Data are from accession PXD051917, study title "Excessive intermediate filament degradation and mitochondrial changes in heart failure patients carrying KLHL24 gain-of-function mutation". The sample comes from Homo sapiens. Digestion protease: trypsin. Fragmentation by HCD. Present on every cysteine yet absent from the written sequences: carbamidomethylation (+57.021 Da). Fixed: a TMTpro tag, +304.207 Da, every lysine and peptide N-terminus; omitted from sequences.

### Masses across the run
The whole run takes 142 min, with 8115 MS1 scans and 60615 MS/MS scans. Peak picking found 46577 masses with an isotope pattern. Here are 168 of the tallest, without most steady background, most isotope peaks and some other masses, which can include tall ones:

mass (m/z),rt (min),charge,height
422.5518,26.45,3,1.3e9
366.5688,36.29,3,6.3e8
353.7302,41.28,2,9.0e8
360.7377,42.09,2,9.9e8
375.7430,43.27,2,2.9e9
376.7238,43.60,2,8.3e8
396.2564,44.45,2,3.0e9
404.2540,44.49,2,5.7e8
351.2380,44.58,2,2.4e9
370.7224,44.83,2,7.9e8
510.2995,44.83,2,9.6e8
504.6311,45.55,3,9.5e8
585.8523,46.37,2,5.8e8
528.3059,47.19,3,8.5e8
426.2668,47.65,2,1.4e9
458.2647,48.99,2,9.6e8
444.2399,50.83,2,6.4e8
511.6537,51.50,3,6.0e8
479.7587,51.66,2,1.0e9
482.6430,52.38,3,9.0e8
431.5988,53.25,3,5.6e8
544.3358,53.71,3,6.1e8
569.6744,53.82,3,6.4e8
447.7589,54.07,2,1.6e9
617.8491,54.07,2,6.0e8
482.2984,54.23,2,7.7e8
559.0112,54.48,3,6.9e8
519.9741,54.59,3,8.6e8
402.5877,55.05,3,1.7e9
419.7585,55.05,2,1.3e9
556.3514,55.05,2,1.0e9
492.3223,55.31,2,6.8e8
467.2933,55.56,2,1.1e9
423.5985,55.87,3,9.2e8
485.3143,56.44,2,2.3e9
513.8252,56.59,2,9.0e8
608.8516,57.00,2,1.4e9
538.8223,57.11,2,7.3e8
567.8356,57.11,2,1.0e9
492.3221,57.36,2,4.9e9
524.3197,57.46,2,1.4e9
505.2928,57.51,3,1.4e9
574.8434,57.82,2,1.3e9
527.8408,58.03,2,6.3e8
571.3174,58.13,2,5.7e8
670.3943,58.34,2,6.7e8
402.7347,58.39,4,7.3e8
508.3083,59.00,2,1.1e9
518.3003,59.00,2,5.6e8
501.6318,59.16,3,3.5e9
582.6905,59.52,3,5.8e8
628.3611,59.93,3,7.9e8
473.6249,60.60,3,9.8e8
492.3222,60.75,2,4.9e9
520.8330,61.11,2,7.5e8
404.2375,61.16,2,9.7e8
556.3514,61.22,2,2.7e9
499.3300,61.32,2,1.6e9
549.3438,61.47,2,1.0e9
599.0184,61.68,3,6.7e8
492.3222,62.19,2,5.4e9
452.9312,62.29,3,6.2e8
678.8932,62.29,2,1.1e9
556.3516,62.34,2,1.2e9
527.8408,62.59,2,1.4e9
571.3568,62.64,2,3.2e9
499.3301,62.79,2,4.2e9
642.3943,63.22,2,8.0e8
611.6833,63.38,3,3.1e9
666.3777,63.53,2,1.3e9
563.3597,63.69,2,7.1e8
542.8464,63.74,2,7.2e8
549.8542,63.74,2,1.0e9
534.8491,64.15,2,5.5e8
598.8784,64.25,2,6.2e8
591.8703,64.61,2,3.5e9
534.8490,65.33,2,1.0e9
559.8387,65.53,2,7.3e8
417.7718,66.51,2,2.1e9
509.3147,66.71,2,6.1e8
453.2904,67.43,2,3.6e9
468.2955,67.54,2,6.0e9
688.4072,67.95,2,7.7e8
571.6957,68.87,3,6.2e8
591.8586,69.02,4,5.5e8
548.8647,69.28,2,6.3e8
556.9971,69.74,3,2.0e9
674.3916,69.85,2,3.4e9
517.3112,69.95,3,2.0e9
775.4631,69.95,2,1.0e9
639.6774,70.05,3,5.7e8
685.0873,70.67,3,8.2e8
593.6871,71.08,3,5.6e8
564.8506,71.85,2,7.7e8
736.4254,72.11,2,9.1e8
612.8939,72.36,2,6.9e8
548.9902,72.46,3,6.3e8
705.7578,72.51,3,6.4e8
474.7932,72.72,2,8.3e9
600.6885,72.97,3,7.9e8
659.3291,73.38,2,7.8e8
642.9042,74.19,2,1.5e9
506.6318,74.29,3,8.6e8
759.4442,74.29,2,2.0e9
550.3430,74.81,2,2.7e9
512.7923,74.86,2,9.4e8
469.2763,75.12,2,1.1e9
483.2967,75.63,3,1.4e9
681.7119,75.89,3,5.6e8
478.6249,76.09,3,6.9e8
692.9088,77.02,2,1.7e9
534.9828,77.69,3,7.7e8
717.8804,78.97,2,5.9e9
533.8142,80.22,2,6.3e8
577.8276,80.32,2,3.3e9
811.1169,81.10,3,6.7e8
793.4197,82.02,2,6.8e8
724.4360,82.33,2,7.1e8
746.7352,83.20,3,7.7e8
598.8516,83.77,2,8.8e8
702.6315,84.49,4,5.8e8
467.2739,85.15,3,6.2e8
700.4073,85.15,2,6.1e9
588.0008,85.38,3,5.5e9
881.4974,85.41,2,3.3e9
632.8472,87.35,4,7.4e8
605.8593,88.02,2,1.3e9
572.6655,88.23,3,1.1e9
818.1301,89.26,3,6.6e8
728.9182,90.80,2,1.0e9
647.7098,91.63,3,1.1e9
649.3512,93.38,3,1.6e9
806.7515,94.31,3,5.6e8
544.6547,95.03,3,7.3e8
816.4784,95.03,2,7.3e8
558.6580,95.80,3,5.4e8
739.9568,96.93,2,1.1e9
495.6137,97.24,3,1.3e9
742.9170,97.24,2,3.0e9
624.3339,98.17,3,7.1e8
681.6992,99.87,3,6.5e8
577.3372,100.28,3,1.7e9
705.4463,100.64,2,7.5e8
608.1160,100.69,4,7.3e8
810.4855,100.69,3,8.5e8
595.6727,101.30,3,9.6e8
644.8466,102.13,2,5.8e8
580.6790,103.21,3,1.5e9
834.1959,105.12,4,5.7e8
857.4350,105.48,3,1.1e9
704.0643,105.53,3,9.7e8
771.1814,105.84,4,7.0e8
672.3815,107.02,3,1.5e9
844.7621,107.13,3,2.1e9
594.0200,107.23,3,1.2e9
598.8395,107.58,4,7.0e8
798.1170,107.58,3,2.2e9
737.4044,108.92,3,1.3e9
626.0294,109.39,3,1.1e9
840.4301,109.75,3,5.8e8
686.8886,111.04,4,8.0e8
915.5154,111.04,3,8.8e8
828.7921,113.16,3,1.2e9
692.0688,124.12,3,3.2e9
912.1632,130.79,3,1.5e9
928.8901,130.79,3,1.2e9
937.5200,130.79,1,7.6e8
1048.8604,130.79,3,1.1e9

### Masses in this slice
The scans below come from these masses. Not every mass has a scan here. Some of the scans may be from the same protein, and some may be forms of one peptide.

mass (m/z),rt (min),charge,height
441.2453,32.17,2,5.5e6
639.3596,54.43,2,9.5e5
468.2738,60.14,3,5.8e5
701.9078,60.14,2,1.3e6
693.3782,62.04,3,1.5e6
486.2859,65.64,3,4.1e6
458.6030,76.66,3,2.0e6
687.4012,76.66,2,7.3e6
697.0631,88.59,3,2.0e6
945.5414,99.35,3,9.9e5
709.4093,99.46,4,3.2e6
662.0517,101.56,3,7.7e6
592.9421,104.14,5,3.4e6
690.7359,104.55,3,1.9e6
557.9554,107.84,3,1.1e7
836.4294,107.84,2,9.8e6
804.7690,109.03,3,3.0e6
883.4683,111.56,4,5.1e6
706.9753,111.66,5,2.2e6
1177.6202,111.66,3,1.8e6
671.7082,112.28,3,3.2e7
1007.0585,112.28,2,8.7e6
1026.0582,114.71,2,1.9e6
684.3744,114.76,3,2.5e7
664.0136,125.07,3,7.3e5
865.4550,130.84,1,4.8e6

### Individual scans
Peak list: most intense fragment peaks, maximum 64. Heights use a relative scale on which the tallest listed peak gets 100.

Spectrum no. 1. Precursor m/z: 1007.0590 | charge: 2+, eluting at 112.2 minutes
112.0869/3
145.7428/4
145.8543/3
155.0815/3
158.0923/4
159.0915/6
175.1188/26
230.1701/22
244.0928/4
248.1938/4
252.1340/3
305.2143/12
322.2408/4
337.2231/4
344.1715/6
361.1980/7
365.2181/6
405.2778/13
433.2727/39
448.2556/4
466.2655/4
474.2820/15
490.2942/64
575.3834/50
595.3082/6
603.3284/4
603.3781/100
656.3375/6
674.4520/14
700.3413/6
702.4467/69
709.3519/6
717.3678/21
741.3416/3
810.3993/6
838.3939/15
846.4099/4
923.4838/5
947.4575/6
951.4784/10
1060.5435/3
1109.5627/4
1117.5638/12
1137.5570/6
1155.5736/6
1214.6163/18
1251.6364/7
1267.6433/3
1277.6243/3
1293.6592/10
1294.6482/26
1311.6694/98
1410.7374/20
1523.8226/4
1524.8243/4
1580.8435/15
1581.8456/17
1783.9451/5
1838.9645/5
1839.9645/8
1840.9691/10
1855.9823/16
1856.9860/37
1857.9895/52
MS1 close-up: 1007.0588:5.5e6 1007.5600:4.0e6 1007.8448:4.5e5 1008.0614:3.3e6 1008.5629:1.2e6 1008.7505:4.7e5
Peak annotations:
175.1188 y1 +R
361.1980 y2 +W
474.2820 y3 +L
603.3284 y4 +E
717.3678 y5 +N
846.4099 y6 +E
947.4575 y7 +T
1060.5435 y8 +L
1117.5638 y9 +G
1214.6163 y10 +P
1311.6694 y11 +P
656.3375 y11(2+)
1410.7374 y12 +V
1523.8226 y13 +I
1580.8435 y14 +G
433.2727 b1 +Q
490.2942 b2 +G
603.3781 b3 +I
702.4467 b4 +V
158.0923 y1-17
344.1715 y2-17
700.3413 y5-17
1293.6592 y11-18
1294.6482 y11-17
405.2778 a1
575.3834 a3
674.4520 a4
155.0815 internal PG
244.0928 internal EN
252.1340 internal PPG
365.2181 internal PPGL
466.2655 internal PPGLT
595.3082 internal PPGLTE
112.0869 imm. R-17
159.0915 imm. W
305.2143 tag ion
1524.8243 y13 13C
1581.8456 y14 13C
Candidates:
1. QGIVPPGLTENELWR - secure
From: Sideroflexin-1 (SFXN1, Q9H9B4)

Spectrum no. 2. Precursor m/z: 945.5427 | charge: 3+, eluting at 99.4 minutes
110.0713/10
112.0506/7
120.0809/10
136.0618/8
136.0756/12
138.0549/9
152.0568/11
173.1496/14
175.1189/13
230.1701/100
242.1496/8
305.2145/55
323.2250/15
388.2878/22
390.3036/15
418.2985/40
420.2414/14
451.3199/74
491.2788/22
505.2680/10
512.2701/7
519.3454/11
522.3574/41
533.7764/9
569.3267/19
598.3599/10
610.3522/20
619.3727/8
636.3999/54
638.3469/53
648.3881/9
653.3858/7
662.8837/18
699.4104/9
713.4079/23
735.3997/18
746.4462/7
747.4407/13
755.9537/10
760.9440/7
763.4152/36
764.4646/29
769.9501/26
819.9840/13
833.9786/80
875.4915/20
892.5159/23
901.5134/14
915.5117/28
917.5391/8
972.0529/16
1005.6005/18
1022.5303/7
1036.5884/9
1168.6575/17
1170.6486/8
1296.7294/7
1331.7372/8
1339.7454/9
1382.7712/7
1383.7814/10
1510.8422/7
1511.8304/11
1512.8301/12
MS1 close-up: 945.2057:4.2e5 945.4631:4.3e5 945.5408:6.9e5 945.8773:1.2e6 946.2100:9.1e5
Peak annotations:
451.3199 y1 +K
522.3574 y2 +A
636.3999 y3 +N
764.4646 y4 +Q
892.5159 y5 +Q
1005.6005 y6 +L
1168.6575 y7 +Y
1296.7294 y8 +Q
1510.8422 y10 +TL
418.2985 b1 +L
519.3454 b2 +T
648.3881 b3 +E
763.4152 b4 +D
598.3599 b5(2+) +K
662.8837 b6(2+) +E
713.4079 b7(2+) +T
769.9501 b8(2+) +L
833.9786 b9(2+) +Q
915.5117 b10(2+) +Y
972.0529 b11(2+) +L
619.3727 y3-17
746.4462 y4-18
875.4915 y5-17
760.9440 b8-18(2+)
390.3036 a1
242.1496 internal LQ
136.0756 imm. Y
305.2145 tag ion
Candidates:
1. LTEDKETLQYLQQNAK - secure
From: Gamma-tubulin complex component 2 (TUBGCP2, Q9BSJ2)

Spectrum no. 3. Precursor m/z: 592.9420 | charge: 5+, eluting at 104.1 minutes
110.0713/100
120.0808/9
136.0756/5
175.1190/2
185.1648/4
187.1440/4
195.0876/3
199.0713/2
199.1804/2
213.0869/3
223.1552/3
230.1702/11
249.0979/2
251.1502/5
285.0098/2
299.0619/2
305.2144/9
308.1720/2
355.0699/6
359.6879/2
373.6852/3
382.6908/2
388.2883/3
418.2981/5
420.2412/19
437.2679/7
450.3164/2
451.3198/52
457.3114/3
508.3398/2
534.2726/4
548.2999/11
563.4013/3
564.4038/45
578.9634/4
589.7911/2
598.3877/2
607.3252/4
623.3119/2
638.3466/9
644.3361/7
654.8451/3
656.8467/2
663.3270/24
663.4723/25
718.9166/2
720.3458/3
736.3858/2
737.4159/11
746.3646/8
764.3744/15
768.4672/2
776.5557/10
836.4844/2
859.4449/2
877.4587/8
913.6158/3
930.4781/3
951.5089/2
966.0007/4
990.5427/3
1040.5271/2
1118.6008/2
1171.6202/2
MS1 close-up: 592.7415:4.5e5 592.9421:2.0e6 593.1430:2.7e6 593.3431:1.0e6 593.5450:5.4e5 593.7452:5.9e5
Peak annotations:
451.3198 y1 +K
564.4038 y2 +I
663.4723 y3 +V
776.5557 y4 +L
913.6158 y5 +H
457.3114 y5(2+)
768.4672 y11(2+)
420.2412 b1 +D
548.2999 b2 +Q
663.3270 b3 +D
764.3744 b4 +T
877.4587 b5 +L
990.5427 b6 +I
1118.6008 b7 +Q
656.8467 b9(2+) +HG
578.9634 b13(3+)
746.3646 b4-18
859.4449 b5-18
966.0007 b15-18(2+)
195.0876 internal HG
223.1552 internal IH-28
251.1502 internal IH
308.1720 internal HGI
110.0713 imm. H
305.2144 tag ion
Candidates:
1. DQDTLIQHGIHDGLTVHLVIK - secure
From: Ubiquilin-2 (UBQLN2, Q9UHD9)

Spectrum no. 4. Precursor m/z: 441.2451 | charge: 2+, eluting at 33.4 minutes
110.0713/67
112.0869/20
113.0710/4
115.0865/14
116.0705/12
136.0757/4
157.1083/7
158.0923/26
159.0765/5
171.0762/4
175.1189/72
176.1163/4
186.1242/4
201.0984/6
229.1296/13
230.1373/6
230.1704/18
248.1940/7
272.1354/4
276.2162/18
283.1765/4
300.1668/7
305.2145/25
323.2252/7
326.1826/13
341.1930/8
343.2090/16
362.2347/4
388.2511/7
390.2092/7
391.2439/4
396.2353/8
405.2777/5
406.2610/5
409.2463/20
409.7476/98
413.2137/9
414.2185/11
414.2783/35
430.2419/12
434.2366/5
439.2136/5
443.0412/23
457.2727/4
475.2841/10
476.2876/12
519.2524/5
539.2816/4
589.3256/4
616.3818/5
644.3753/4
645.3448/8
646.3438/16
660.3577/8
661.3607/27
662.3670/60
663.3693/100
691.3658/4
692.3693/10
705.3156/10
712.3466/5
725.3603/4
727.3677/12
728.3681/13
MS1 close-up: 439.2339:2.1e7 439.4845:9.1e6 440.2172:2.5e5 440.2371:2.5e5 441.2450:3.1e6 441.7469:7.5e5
Peak annotations: none
Candidates: no confident match

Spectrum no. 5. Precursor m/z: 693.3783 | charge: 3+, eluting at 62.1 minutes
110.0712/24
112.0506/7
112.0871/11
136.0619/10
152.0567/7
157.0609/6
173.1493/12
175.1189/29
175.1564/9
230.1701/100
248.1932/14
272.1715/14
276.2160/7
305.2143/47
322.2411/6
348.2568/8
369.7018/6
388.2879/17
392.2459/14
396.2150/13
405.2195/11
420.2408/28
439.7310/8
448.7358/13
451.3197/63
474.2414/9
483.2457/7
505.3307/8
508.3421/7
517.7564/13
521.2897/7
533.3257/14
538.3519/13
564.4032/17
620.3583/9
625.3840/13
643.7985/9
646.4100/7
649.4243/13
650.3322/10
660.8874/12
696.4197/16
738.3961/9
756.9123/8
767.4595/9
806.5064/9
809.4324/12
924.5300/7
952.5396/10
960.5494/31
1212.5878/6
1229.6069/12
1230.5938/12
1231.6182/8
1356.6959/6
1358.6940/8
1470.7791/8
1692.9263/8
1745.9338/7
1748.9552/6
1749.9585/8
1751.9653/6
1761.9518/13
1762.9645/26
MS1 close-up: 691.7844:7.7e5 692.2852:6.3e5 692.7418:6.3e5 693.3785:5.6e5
Peak annotations:
451.3197 y1 +K
538.3519 y2 +S
625.3840 y3 +S
696.4197 y4 +A
767.4595 y5 +A
738.3961 b5
809.4324 b6 +A
305.2143 tag ion
Candidates:
1. TSTGSASSSAAVAASSK - secure
From: CAP-Gly domain-containing linker protein 2 (CLIP2, Q9UDT6)

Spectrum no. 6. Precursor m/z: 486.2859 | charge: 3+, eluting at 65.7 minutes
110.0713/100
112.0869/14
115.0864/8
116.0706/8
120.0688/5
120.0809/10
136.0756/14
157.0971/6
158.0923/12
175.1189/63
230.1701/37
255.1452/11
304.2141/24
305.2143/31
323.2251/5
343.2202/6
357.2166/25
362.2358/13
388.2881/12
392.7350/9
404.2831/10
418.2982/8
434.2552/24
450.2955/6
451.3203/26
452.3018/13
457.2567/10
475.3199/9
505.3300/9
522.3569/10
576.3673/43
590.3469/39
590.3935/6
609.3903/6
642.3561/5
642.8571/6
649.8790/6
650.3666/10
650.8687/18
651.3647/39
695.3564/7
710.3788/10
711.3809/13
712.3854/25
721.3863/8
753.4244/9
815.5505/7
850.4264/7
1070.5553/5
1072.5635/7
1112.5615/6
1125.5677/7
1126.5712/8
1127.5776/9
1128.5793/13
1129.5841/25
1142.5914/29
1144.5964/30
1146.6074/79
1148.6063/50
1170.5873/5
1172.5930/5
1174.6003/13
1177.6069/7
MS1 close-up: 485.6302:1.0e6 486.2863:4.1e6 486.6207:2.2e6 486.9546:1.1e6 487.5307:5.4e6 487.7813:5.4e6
Peak annotations:
175.1189 y1 +R
304.2141 y2(2+) +K
434.2552 y4(2+) +ME
362.2358 b1 +G
475.3199 b2 +I
590.3469 b3 +D
721.3863 b4 +M
850.4264 b5 +E
158.0923 y1-17
590.3935 y2-17
112.0869 imm. R-17
305.2143 tag ion
Candidates:
1. GIDMEKR - secure
From: Polynucleotide 5'-hydroxyl-kinase NOL9 (NOL9, Q5SY16)

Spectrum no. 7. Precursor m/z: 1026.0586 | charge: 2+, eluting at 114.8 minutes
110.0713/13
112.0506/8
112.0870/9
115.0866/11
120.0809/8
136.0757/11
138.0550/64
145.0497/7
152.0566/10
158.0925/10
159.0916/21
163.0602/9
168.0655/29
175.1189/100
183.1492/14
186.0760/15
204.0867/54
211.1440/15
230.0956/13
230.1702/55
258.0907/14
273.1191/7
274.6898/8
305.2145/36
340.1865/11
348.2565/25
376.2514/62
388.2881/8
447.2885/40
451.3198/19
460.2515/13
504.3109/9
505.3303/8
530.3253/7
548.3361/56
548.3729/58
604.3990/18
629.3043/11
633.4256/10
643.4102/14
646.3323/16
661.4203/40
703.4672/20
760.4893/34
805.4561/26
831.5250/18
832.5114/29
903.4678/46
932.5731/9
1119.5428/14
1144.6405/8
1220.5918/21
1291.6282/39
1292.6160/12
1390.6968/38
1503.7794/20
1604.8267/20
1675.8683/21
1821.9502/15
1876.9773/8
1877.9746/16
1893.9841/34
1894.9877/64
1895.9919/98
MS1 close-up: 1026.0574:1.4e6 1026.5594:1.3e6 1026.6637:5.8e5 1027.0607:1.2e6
Peak annotations:
175.1189 y1 +R
460.2515 y4 +GLD
646.3323 y5 +W
903.4678 y8 +GSL
1119.5428 y10 +SE
1220.5918 y11 +T
1291.6282 y12 +A
1390.6968 y13 +V
1503.7794 y14 +I
1604.8267 y15 +T
1675.8683 y16 +A
376.2514 b1 +A
447.2885 b2 +A
548.3361 b3 +T
661.4203 b4 +I
760.4893 b5 +V
831.5250 b6 +A
932.5731 b7 +T
158.0925 y1-17
273.1191 y2-17
629.3043 y5-17
530.3253 b3-18
643.4102 b4-18
348.2565 a1
633.4256 a4
112.0870 imm. R-17
159.0916 imm. W
305.2145 tag ion
Candidates:
1. AATIVATSEGSLWGLDR - secure
From: cAMP-dependent protein kinase type II-alpha regulatory subunit (PRKAR2A, P13861)

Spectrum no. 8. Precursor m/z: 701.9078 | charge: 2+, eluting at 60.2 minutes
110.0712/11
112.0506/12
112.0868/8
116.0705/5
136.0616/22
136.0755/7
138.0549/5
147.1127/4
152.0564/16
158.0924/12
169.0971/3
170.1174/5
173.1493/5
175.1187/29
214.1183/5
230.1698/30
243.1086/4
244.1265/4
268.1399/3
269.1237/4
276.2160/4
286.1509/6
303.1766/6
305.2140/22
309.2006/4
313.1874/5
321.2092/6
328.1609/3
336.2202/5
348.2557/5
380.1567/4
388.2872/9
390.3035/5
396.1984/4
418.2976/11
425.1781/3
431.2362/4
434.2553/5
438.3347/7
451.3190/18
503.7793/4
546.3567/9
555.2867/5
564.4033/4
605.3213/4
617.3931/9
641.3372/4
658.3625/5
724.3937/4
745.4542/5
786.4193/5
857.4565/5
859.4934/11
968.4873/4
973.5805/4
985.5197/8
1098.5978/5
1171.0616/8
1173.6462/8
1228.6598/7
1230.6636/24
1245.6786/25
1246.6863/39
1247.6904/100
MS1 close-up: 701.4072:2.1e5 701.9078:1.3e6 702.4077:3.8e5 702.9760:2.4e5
Peak annotations:
175.1187 y1 +R
303.1766 y2 +Q
431.2362 y3 +Q
658.3625 y5 +NI
786.4193 y6 +Q
857.4565 y7 +A
985.5197 y8 +Q
418.2976 b1 +L
546.3567 b2 +Q
617.3931 b3 +A
745.4542 b4 +Q
859.4934 b5 +N
158.0924 y1-17
286.1509 y2-17
641.3372 y5-17
968.4873 y8-17
390.3035 a1
328.1609 internal QAQ
112.0868 imm. R-17
305.2140 tag ion
Candidates:
1. LQAQNIQQR - secure
From: Protein TASOR (TASOR, Q9UK61)

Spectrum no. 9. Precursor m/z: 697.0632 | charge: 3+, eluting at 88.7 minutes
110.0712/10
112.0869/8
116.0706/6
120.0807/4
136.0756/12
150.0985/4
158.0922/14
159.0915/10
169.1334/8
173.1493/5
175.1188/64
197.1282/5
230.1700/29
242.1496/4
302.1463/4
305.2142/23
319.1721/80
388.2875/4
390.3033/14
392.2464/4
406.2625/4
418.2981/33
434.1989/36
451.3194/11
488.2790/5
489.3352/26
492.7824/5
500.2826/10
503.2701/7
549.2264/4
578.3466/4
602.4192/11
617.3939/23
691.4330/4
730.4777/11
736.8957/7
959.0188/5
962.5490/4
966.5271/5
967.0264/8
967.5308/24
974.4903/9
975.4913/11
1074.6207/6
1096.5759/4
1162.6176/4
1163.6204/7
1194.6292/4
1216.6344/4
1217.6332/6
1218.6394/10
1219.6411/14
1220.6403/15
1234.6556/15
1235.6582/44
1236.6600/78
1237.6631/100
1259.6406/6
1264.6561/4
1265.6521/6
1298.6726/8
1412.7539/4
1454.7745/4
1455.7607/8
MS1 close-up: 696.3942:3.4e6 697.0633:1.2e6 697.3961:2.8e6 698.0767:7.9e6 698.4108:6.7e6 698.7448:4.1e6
Peak annotations:
175.1188 y1 +R
500.2826 y4 +PLD
492.7824 y8(2+)
736.8957 y12(2+)
418.2981 b1 +L
489.3352 b2 +A
617.3939 b3 +Q
158.0922 y1-17
967.5308 y8-17
1096.5759 y9-17
1259.6406 y10-17
1454.7745 y12-18
1455.7607 y12-17
390.3033 a1
112.0869 imm. R-17
136.0756 imm. Y
305.2142 tag ion
Candidates:
1. LAQPVYETVQRPLDR - probable
From: tRNA-dihydrouridine(20) synthase [NAD(P)+]-like (DUS2, Q9NX74)
Further peaks fit a co-eluting peptide: IALQLDDGSR (2+, m/z 696.40): y3 319.1721, y4 434.1989, y5 549.2264, b3 602.4192, b4 730.4777, y9 974.4903

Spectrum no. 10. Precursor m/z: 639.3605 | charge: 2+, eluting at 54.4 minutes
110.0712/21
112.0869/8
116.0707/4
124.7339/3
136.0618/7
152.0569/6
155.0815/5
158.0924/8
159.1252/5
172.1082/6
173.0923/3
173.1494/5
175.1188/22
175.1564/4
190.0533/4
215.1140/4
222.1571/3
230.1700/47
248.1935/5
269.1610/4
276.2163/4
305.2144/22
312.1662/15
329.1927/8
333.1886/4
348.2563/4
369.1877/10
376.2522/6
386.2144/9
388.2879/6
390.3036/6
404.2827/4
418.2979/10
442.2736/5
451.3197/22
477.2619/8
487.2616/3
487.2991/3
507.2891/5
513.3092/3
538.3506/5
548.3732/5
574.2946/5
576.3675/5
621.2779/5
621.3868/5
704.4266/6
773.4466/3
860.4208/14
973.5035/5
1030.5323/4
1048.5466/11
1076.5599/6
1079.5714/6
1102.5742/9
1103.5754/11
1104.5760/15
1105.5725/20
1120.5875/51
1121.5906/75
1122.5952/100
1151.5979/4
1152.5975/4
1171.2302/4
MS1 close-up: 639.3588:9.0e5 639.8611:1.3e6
Peak annotations:
175.1188 y1 +R
329.1927 y3 +PG
386.2144 y4 +G
487.2616 y5 +T
574.2946 y6 +S
860.4208 y9 +GTQ
418.2979 b1 +L
576.3675 b3 +GT
704.4266 b4 +Q
158.0924 y1-17
215.1140 y2-17
312.1662 y3-17
369.1877 y4-17
773.4466 b5-18
390.3036 a1
548.3732 a3
112.0869 imm. R-17
305.2144 tag ion
Candidates:
1. LGTQSTGPGR - secure
From: Phosphatidylinositol 4,5-bisphosphate 5-phosphatase A (INPP5J, Q15735)

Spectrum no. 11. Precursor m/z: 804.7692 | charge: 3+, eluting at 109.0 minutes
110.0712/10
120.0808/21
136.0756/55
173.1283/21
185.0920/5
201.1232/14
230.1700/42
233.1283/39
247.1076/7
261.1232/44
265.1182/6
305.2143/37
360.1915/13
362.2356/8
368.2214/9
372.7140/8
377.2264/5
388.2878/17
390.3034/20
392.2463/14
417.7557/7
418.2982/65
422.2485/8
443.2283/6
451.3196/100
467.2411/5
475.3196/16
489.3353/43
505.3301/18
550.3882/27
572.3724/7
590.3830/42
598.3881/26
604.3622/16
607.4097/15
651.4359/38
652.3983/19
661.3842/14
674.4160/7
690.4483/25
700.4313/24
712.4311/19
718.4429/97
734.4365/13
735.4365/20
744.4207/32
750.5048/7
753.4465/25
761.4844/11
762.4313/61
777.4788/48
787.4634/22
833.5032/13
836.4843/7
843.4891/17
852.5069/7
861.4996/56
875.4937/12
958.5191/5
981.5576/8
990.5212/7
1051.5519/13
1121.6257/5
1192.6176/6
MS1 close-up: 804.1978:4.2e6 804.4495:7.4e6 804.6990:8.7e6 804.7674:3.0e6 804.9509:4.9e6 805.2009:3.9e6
Peak annotations:
451.3196 y1 +K
598.3881 y2 +F
712.4311 y3 +N
875.4937 y4 +Y
990.5212 y5 +D
1192.6176 y7 +TT
362.2356 b1 +G
475.3196 b2 +I
604.3622 b3 +E
661.3842 b4 +G
762.4313 b5 +T
861.4996 b6 +V
1121.6257 b8 +PY
744.4207 b5-18
843.4891 b6-18
734.4365 a5
833.5032 a6
360.1915 internal VPY
120.0808 imm. F
136.0756 imm. Y
305.2143 tag ion
Candidates:
1. GIEGTVPYVTTDYNFK - secure
From: Polynucleotide 5'-hydroxyl-kinase NOL9 (NOL9, Q5SY16)
Further peaks fit a co-eluting peptide: SIFTVEGAEKEDEGVYTVTVK (4+, m/z 804.20): b2 505.3301, y2 550.3882, y3 651.4359, b3 652.3983, y4 750.5048, b4 753.4465, b6 981.5576

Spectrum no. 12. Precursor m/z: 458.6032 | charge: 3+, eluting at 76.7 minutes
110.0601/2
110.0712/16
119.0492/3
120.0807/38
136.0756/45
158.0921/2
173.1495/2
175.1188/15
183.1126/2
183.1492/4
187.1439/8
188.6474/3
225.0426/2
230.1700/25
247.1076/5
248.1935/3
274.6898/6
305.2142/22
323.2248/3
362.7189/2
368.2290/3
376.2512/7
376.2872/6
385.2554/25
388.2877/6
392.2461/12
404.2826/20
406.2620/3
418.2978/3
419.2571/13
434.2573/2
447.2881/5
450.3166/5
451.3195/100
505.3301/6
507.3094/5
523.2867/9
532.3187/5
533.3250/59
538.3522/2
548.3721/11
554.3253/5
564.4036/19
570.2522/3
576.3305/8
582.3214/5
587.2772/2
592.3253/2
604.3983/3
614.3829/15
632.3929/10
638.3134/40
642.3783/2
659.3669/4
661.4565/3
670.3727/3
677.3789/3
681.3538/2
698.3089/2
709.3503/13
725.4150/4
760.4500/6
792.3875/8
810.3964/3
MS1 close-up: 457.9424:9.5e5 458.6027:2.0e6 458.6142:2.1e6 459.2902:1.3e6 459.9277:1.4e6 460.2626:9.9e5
Peak annotations:
451.3195 y1 +K
564.4036 y2 +L
392.2461 b1 +S
523.2867 b2 +M
638.3134 b3 +D
709.3503 b4 +A
810.3964 b5 +T
792.3875 b5-18
681.3538 a4
305.2142 tag ion
Candidates:
1. SMDATLK - secure
From: Charged multivesicular body protein 1b (CHMP1B, Q7LBR1)

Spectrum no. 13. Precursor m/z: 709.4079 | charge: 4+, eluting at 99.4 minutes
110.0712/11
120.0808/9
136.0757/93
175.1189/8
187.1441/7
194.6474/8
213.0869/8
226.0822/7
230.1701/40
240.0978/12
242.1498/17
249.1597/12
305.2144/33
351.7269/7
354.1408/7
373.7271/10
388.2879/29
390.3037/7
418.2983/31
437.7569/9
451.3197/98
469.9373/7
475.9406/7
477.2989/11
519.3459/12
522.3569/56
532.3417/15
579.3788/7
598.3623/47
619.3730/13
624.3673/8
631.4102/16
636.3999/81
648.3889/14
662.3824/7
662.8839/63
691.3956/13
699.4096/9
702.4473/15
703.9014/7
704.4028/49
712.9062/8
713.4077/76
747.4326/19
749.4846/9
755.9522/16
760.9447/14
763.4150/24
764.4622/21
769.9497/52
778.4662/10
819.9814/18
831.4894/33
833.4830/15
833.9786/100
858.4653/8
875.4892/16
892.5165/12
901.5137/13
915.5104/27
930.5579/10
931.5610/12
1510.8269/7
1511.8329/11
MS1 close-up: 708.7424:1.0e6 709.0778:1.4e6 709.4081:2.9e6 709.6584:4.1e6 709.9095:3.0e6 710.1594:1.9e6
Same neutral mass as scan 2, in a different charge state and at about the same time. Shared peaks include scan 2's b8(2+), b9(2+), b10(2+), y1, y2, y3, y4 and y5.
Peak annotations:
451.3197 y1 +K
522.3569 y2 +A
636.3999 y3 +N
764.4622 y4 +Q
892.5165 y5 +Q
418.2983 b1 +L
519.3459 b2 +T
648.3889 b3 +E
763.4150 b4 +D
598.3623 b5(2+) +K
662.8839 b6(2+) +E
713.4077 b7(2+) +T
769.9497 b8(2+) +L
833.9786 b9(2+) +Q
915.5104 b10(2+) +Y
619.3730 y3-17
747.4326 y4-17
875.4892 y5-17
704.4028 b7-18(2+)
760.9447 b8-18(2+)
390.3037 a1
242.1498 internal LQ
136.0757 imm. Y
305.2144 tag ion
Candidates:
1. LTEDKETLQYLQQNAK - secure
From: Gamma-tubulin complex component 2 (TUBGCP2, Q9BSJ2)

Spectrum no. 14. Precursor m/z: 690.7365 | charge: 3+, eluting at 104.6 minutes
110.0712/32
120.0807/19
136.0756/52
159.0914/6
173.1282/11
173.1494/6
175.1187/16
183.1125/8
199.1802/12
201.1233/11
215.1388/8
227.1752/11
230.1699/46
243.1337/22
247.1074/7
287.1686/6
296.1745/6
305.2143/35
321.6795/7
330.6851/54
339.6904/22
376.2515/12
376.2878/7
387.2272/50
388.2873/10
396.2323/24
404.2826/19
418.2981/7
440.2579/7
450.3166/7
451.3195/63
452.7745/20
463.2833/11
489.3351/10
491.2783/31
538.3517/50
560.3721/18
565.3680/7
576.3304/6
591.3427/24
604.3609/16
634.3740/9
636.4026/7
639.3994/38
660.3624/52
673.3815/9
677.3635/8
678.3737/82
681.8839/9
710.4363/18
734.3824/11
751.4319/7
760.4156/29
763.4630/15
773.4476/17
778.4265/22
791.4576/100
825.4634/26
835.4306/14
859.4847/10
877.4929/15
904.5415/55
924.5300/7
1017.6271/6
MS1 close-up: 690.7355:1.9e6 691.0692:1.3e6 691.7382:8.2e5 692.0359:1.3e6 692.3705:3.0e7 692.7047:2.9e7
Peak annotations:
451.3195 y1 +K
538.3517 y2 +S
639.3994 y3 +T
710.4363 y4 +A
825.4634 y5 +D
924.5300 y6 +V
463.2833 b2 +GT
591.3427 b3 +Q
678.3737 b4 +S
791.4576 b5 +L
904.5415 b6 +L
1017.6271 b7 +L
660.3624 b4-18
773.4476 b5-18
763.4630 a5
173.1282 internal SL-28
183.1125 internal SL-18
199.1802 internal LL-28
201.1233 internal SL
215.1388 internal LE-28
227.1752 internal LL
243.1337 internal LE
305.2143 tag ion
Candidates:
1. GTQSLLLEVDATSK - secure
From: Protein TASOR (TASOR, Q9UK61)

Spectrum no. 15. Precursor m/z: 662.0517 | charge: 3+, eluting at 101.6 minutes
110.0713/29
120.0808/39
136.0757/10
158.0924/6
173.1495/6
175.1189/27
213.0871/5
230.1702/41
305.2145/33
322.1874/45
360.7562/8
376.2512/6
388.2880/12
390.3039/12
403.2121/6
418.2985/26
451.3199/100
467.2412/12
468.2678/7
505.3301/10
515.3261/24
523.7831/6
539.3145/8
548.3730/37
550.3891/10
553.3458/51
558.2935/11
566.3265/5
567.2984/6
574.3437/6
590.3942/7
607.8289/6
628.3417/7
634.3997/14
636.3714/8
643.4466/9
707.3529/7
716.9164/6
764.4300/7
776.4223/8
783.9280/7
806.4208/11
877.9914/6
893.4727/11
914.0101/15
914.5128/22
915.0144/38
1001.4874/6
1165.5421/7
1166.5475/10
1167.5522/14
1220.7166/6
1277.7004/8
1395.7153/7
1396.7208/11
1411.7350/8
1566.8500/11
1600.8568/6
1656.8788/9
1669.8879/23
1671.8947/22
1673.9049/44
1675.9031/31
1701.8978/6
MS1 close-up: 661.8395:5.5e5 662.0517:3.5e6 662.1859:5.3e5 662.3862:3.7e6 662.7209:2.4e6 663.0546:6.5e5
Peak annotations:
451.3199 y1 +K
360.7562 y3(2+) +LR
1220.7166 y7
1566.8500 y10 +SMQ
783.9280 y10(2+)
418.2985 b1 +I
505.3301 b2 +S
636.3714 b3 +M
764.4300 b4 +Q
893.4727 b5 +E
590.3942 y2-17
390.3039 a1
305.2145 tag ion
Candidates:
1. ISMQELEELRK - secure
From: Gamma-tubulin complex component 2 (TUBGCP2, Q9BSJ2)

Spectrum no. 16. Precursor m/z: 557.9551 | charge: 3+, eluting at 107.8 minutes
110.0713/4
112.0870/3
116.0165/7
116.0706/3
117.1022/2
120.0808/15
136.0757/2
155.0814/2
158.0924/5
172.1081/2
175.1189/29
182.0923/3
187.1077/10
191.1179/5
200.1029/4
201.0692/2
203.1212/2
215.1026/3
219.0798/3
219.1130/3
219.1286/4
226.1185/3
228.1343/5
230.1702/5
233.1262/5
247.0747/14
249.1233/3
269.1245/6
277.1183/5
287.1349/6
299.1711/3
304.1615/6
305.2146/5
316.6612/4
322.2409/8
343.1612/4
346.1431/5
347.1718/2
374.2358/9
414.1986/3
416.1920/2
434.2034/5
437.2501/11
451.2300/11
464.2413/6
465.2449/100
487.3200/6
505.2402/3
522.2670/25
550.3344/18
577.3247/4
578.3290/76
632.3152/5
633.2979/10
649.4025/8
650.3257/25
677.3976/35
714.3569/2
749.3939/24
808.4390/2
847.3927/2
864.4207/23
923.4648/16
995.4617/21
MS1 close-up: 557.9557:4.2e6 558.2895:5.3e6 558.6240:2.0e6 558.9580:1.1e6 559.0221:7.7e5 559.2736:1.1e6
Peak annotations:
175.1189 y1 +R
304.1615 y2 +E
451.2300 y3 +F
226.1185 y3(2+)
522.2670 y4 +A
650.3257 y5 +Q
749.3939 y6 +V
864.4207 y7 +D
995.4617 y8 +M
465.2449 b1 +C
578.3290 b2 +L
677.3976 b3 +V
808.4390 b4 +M
923.4648 b5 +D
158.0924 y1-17
287.1349 y2-17
434.2034 y3-17
505.2402 y4-17
632.3152 y5-18
633.2979 y5-17
316.6612 y5-18(2+)
847.3927 y7-17
437.2501 a1
550.3344 a2
649.4025 a3
172.1081 internal QA-28
187.1077 internal DV-28
191.1179 internal AF-28
200.1029 internal QA
215.1026 internal DV
219.0798 internal MD-28
219.1130 internal AF
228.1343 internal VQ
247.0747 internal MD
249.1233 internal FE-28
277.1183 internal FE
299.1711 internal VQA
343.1612 internal DVQ
346.1431 internal VMD
347.1718 internal QAF
414.1986 internal DVQA
112.0870 imm. R-17
120.0808 imm. F
305.2146 tag ion
Candidates:
1. CLVMDVQAFER - secure
From: cAMP-dependent protein kinase type II-alpha regulatory subunit (PRKAR2A, P13861)

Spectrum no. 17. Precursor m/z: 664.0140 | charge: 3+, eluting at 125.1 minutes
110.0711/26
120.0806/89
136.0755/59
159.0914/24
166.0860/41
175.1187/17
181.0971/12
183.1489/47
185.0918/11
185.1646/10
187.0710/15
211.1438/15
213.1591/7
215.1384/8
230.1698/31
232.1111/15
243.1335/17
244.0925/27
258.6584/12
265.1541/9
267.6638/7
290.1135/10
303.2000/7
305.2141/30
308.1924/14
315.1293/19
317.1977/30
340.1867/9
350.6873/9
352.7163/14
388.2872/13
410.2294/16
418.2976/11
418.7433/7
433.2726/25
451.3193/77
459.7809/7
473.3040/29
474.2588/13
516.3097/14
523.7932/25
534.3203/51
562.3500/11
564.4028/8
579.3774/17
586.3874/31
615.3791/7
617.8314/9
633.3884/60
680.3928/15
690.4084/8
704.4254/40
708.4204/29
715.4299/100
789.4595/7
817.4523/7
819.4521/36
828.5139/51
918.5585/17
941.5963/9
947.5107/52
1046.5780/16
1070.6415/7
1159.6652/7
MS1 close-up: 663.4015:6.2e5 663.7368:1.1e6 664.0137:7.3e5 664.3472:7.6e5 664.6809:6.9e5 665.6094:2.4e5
Peak annotations: none
Candidates: no peptide assigned

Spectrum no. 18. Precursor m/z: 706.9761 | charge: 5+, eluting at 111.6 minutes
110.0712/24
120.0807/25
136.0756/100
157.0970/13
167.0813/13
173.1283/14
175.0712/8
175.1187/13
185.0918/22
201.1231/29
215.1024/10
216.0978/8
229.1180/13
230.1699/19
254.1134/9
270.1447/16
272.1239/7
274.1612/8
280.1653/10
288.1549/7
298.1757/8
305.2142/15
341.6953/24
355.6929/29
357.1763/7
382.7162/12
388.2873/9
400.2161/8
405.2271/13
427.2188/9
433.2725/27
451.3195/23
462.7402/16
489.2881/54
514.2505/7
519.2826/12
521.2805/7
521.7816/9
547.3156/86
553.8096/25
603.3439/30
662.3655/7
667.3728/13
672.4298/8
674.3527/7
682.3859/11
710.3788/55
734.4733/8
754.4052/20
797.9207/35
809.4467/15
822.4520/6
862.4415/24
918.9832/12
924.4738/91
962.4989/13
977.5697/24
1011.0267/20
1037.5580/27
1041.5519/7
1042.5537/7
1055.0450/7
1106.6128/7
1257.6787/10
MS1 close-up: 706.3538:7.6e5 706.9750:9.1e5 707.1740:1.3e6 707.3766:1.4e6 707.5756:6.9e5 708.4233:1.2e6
Peak annotations:
451.3195 y1 +K
977.5697 y6
489.2881 y6(2+)
1106.6128 y7 +E
553.8096 y7(2+)
603.3439 y8(2+) +V
667.3728 y9(2+) +Q
754.4052 y11(2+) +SS
797.9207 y12(2+) +S
862.4415 y13(2+) +E
918.9832 y14(2+) +L
962.4989 y15(2+) +S
1011.0267 y16(2+) +P
674.3527 y16(3+)
433.2725 b1 +Q
547.3156 b2 +N
710.3788 b3 +Y
809.4467 b4 +V
924.4738 b5 +D
1037.5580 b6 +L
682.3859 a3
157.0970 internal SP-28
167.0813 internal SP-18
173.1283 internal SL-28
175.0712 internal SS
185.0918 internal SP
201.1231 internal SL
215.1024 internal VD
216.0978 internal SQ
229.1180 internal DL
254.1134 internal SPS-18
270.1447 internal SSL-18
272.1239 internal SPS
280.1653 internal LSP-18
288.1549 internal SSL
298.1757 internal LSP
357.1763 internal QVE
427.2188 internal PSLE
514.2505 internal PSLES
136.0756 imm. Y
305.2142 tag ion
Candidates:
1. QNYVDLVSSLSPSLESSSQVEPGTDRK - secure
From: Enoyl-CoA delta isomerase 2 (ECI2, O75521)

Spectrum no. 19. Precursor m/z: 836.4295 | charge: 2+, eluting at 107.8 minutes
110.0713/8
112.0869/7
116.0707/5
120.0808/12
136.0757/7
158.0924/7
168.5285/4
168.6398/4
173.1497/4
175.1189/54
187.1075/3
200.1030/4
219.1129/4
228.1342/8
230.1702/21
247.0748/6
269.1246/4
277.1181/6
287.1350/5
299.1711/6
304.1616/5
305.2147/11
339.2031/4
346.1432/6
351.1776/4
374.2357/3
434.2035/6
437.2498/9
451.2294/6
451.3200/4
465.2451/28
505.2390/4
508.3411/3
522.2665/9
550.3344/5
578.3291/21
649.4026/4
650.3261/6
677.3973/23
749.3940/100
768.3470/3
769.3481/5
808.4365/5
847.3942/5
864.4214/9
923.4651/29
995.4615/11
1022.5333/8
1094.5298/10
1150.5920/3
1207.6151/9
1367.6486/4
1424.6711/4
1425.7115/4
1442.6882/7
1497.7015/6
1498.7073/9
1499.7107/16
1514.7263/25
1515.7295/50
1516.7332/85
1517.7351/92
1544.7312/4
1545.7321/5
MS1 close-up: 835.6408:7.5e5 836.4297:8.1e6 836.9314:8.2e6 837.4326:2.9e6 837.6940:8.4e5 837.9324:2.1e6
The same neutral mass as scan 16, in a different charge state and at about the same time. The peaks in common include scan 16's y1, y2, y3, y4, y5, y6, y7 and y8.
Peak annotations:
175.1189 y1 +R
304.1616 y2 +E
451.2294 y3 +F
522.2665 y4 +A
650.3261 y5 +Q
749.3940 y6 +V
864.4214 y7 +D
995.4615 y8 +M
1094.5298 y9 +V
1207.6151 y10 +L
465.2451 b1 +C
578.3291 b2 +L
677.3973 b3 +V
808.4365 b4 +M
923.4651 b5 +D
1022.5333 b6 +V
1150.5920 b7 +Q
158.0924 y1-17
287.1350 y2-17
434.2035 y3-17
505.2390 y4-17
847.3942 y7-17
437.2498 a1
550.3344 a2
649.4026 a3
200.1030 internal QA
219.1129 internal AF
228.1342 internal VQ
247.0748 internal MD
277.1181 internal FE
299.1711 internal VQA
346.1432 internal VMD
112.0869 imm. R-17
120.0808 imm. F
305.2147 tag ion
Candidates:
1. CLVMDVQAFER - secure
From: cAMP-dependent protein kinase type II-alpha regulatory subunit (PRKAR2A, P13861)

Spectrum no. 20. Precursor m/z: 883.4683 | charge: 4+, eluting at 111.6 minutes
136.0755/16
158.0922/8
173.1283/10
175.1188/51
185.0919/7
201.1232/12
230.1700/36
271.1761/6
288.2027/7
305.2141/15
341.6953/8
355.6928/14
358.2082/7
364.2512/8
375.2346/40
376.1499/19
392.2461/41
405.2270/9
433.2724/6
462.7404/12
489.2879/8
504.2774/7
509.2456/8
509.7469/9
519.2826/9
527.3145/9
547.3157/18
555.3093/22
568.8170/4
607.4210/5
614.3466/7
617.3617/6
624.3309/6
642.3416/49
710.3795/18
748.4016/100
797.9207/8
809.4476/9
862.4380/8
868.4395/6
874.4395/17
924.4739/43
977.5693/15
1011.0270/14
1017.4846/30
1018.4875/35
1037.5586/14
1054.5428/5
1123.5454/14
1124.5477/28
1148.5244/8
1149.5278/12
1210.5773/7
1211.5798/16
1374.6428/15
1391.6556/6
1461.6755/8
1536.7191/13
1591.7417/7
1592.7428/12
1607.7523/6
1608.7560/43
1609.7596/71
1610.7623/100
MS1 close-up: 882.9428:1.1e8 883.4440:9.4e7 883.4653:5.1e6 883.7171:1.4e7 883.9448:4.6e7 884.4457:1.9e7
Same neutral mass as scan 18, in a different charge state and at about the same time. The peaks in common include scan 18's b4, b5, b6, y6, y6(2+), y12(2+), y13(2+) and y16(2+).
Peak annotations:
607.4210 y2 +RK
977.5693 y6
489.2879 y6(2+)
797.9207 y12(2+)
862.4380 y13(2+) +E
1011.0270 y16(2+) +PSL
1054.5428 y17(2+) +S
433.2724 b1 +Q
547.3157 b2 +N
710.3795 b3 +Y
809.4476 b4 +V
924.4739 b5 +D
1037.5586 b6 +L
136.0755 imm. Y
305.2141 tag ion
Candidates:
1. QNYVDLVSSLSPSLESSSQVEPGTDRK - probable
From: Enoyl-CoA delta isomerase 2 (ECI2, O75521)
Further peaks fit a co-eluting peptide: SYSPYDMLESIR (2+, m/z 882.94): y1 175.1188, y2 288.2027, y3 375.2346, y4 504.2774, b2 555.3093, y5 617.3617, b3 642.3416, y6 748.4016, b6 1017.4846, y9 1123.5454, b7 1148.5244, y10 1210.5773

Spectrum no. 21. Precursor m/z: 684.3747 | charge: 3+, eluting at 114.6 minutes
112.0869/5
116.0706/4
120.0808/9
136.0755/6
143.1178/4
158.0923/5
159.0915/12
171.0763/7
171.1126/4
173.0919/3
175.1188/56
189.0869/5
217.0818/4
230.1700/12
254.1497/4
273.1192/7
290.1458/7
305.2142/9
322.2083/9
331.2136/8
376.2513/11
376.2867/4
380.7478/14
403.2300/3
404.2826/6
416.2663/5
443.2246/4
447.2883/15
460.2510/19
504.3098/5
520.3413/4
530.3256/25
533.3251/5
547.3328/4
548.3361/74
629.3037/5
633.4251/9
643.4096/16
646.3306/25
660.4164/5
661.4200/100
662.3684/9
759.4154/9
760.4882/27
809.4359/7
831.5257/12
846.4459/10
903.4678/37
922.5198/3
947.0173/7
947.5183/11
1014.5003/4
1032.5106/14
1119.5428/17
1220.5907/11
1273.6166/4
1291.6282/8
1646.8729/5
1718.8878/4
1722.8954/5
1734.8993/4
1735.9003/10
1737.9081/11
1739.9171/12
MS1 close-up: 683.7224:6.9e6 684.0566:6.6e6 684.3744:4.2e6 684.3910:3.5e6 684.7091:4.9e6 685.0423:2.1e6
The same neutral mass as scan 7, at another charge and at about the same time. Shared peaks include scan 7's b6, y1, y4, y5, y8, y10, y11 and y12.
Peak annotations:
175.1188 y1 +R
290.1458 y2 +D
403.2300 y3 +L
460.2510 y4 +G
646.3306 y5 +W
759.4154 y6 +L
846.4459 y7 +S
903.4678 y8 +G
1032.5106 y9 +E
1119.5428 y10 +S
1220.5907 y11 +T
1291.6282 y12 +A
376.2513 b1 +A
447.2883 b2 +A
548.3361 b3 +T
661.4200 b4 +I
760.4882 b5 +V
831.5257 b6 +A
158.0923 y1-17
273.1192 y2-17
443.2246 y4-17
629.3037 y5-17
1014.5003 y9-18
1273.6166 y12-18
530.3256 b3-18
643.4096 b4-18
520.3413 a3
633.4251 a4
143.1178 internal VA-28
171.0763 internal TS-18
171.1126 internal VA
173.0919 internal AT
189.0869 internal TS
217.0818 internal SE
112.0869 imm. R-17
159.0915 imm. W
305.2142 tag ion
Candidates:
1. AATIVATSEGSLWGLDR - secure
From: cAMP-dependent protein kinase type II-alpha regulatory subunit (PRKAR2A, P13861)

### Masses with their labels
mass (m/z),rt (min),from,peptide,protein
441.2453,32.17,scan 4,unassigned,-
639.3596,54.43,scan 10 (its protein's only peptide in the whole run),LGTQSTGPGR,INPP5J (rests on one peptide)
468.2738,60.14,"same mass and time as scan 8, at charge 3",LQAQNIQQR,TASOR
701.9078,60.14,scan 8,LQAQNIQQR,TASOR
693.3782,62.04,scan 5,TSTGSASSSAAVAASSK,CLIP2
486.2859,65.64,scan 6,GIDMEKR,NOL9
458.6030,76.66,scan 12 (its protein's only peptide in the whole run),SMDATLK,CHMP1B (rests on one peptide)
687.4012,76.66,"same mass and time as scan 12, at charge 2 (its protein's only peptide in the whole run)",SMDATLK,CHMP1B (rests on one peptide)
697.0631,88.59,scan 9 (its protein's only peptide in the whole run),LAQPVYETVQRPLDR,DUS2 (rests on one peptide)
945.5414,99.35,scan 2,LTEDKETLQYLQQNAK,TUBGCP2
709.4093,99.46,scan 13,LTEDKETLQYLQQNAK,TUBGCP2
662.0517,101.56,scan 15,ISMQELEELRK,TUBGCP2
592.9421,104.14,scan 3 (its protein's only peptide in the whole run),DQDTLIQHGIHDGLTVHLVIK,UBQLN2 (rests on one peptide)
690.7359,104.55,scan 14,GTQSLLLEVDATSK,TASOR
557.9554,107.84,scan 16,CLVMDVQAFER,PRKAR2A
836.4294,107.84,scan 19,CLVMDVQAFER,PRKAR2A
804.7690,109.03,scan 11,GIEGTVPYVTTDYNFK,NOL9
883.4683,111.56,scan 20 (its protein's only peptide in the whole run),QNYVDLVSSLSPSLESSSQVEPGTDRK,ECI2 (rests on one peptide)
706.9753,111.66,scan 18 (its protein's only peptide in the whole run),QNYVDLVSSLSPSLESSSQVEPGTDRK,ECI2 (rests on one peptide)
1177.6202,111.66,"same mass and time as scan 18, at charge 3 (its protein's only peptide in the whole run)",QNYVDLVSSLSPSLESSSQVEPGTDRK,ECI2 (rests on one peptide)
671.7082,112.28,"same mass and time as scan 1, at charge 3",QGIVPPGLTENELWR,SFXN1
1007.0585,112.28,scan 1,QGIVPPGLTENELWR,SFXN1
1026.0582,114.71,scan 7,AATIVATSEGSLWGLDR,PRKAR2A
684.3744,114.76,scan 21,AATIVATSEGSLWGLDR,PRKAR2A
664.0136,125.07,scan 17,unassigned,-
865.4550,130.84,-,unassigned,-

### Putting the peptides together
- Scans 2, 13 and 15: 2 peptides of Gamma-tubulin complex component 2 (TUBGCP2, Q9BSJ2). These scans cover residues 88-103 and 129-139 of its 902 residues.
- Scans 6 and 11: 2 peptides of Polynucleotide 5'-hydroxyl-kinase NOL9 (NOL9, Q5SY16). These scans cover residues 613-619 and 655-670 of its 702 residues.
- Scans 7, 16, 19 and 21: 2 peptides of cAMP-dependent protein kinase type II-alpha regulatory subunit (PRKAR2A, P13861). These scans cover residues 218-234 and 359-369 of its 404 residues.
- Scans 8 and 14: 2 peptides of Protein TASOR (TASOR, Q9UK61). These scans cover residues 840-853 and 1425-1433 of its 1670 residues.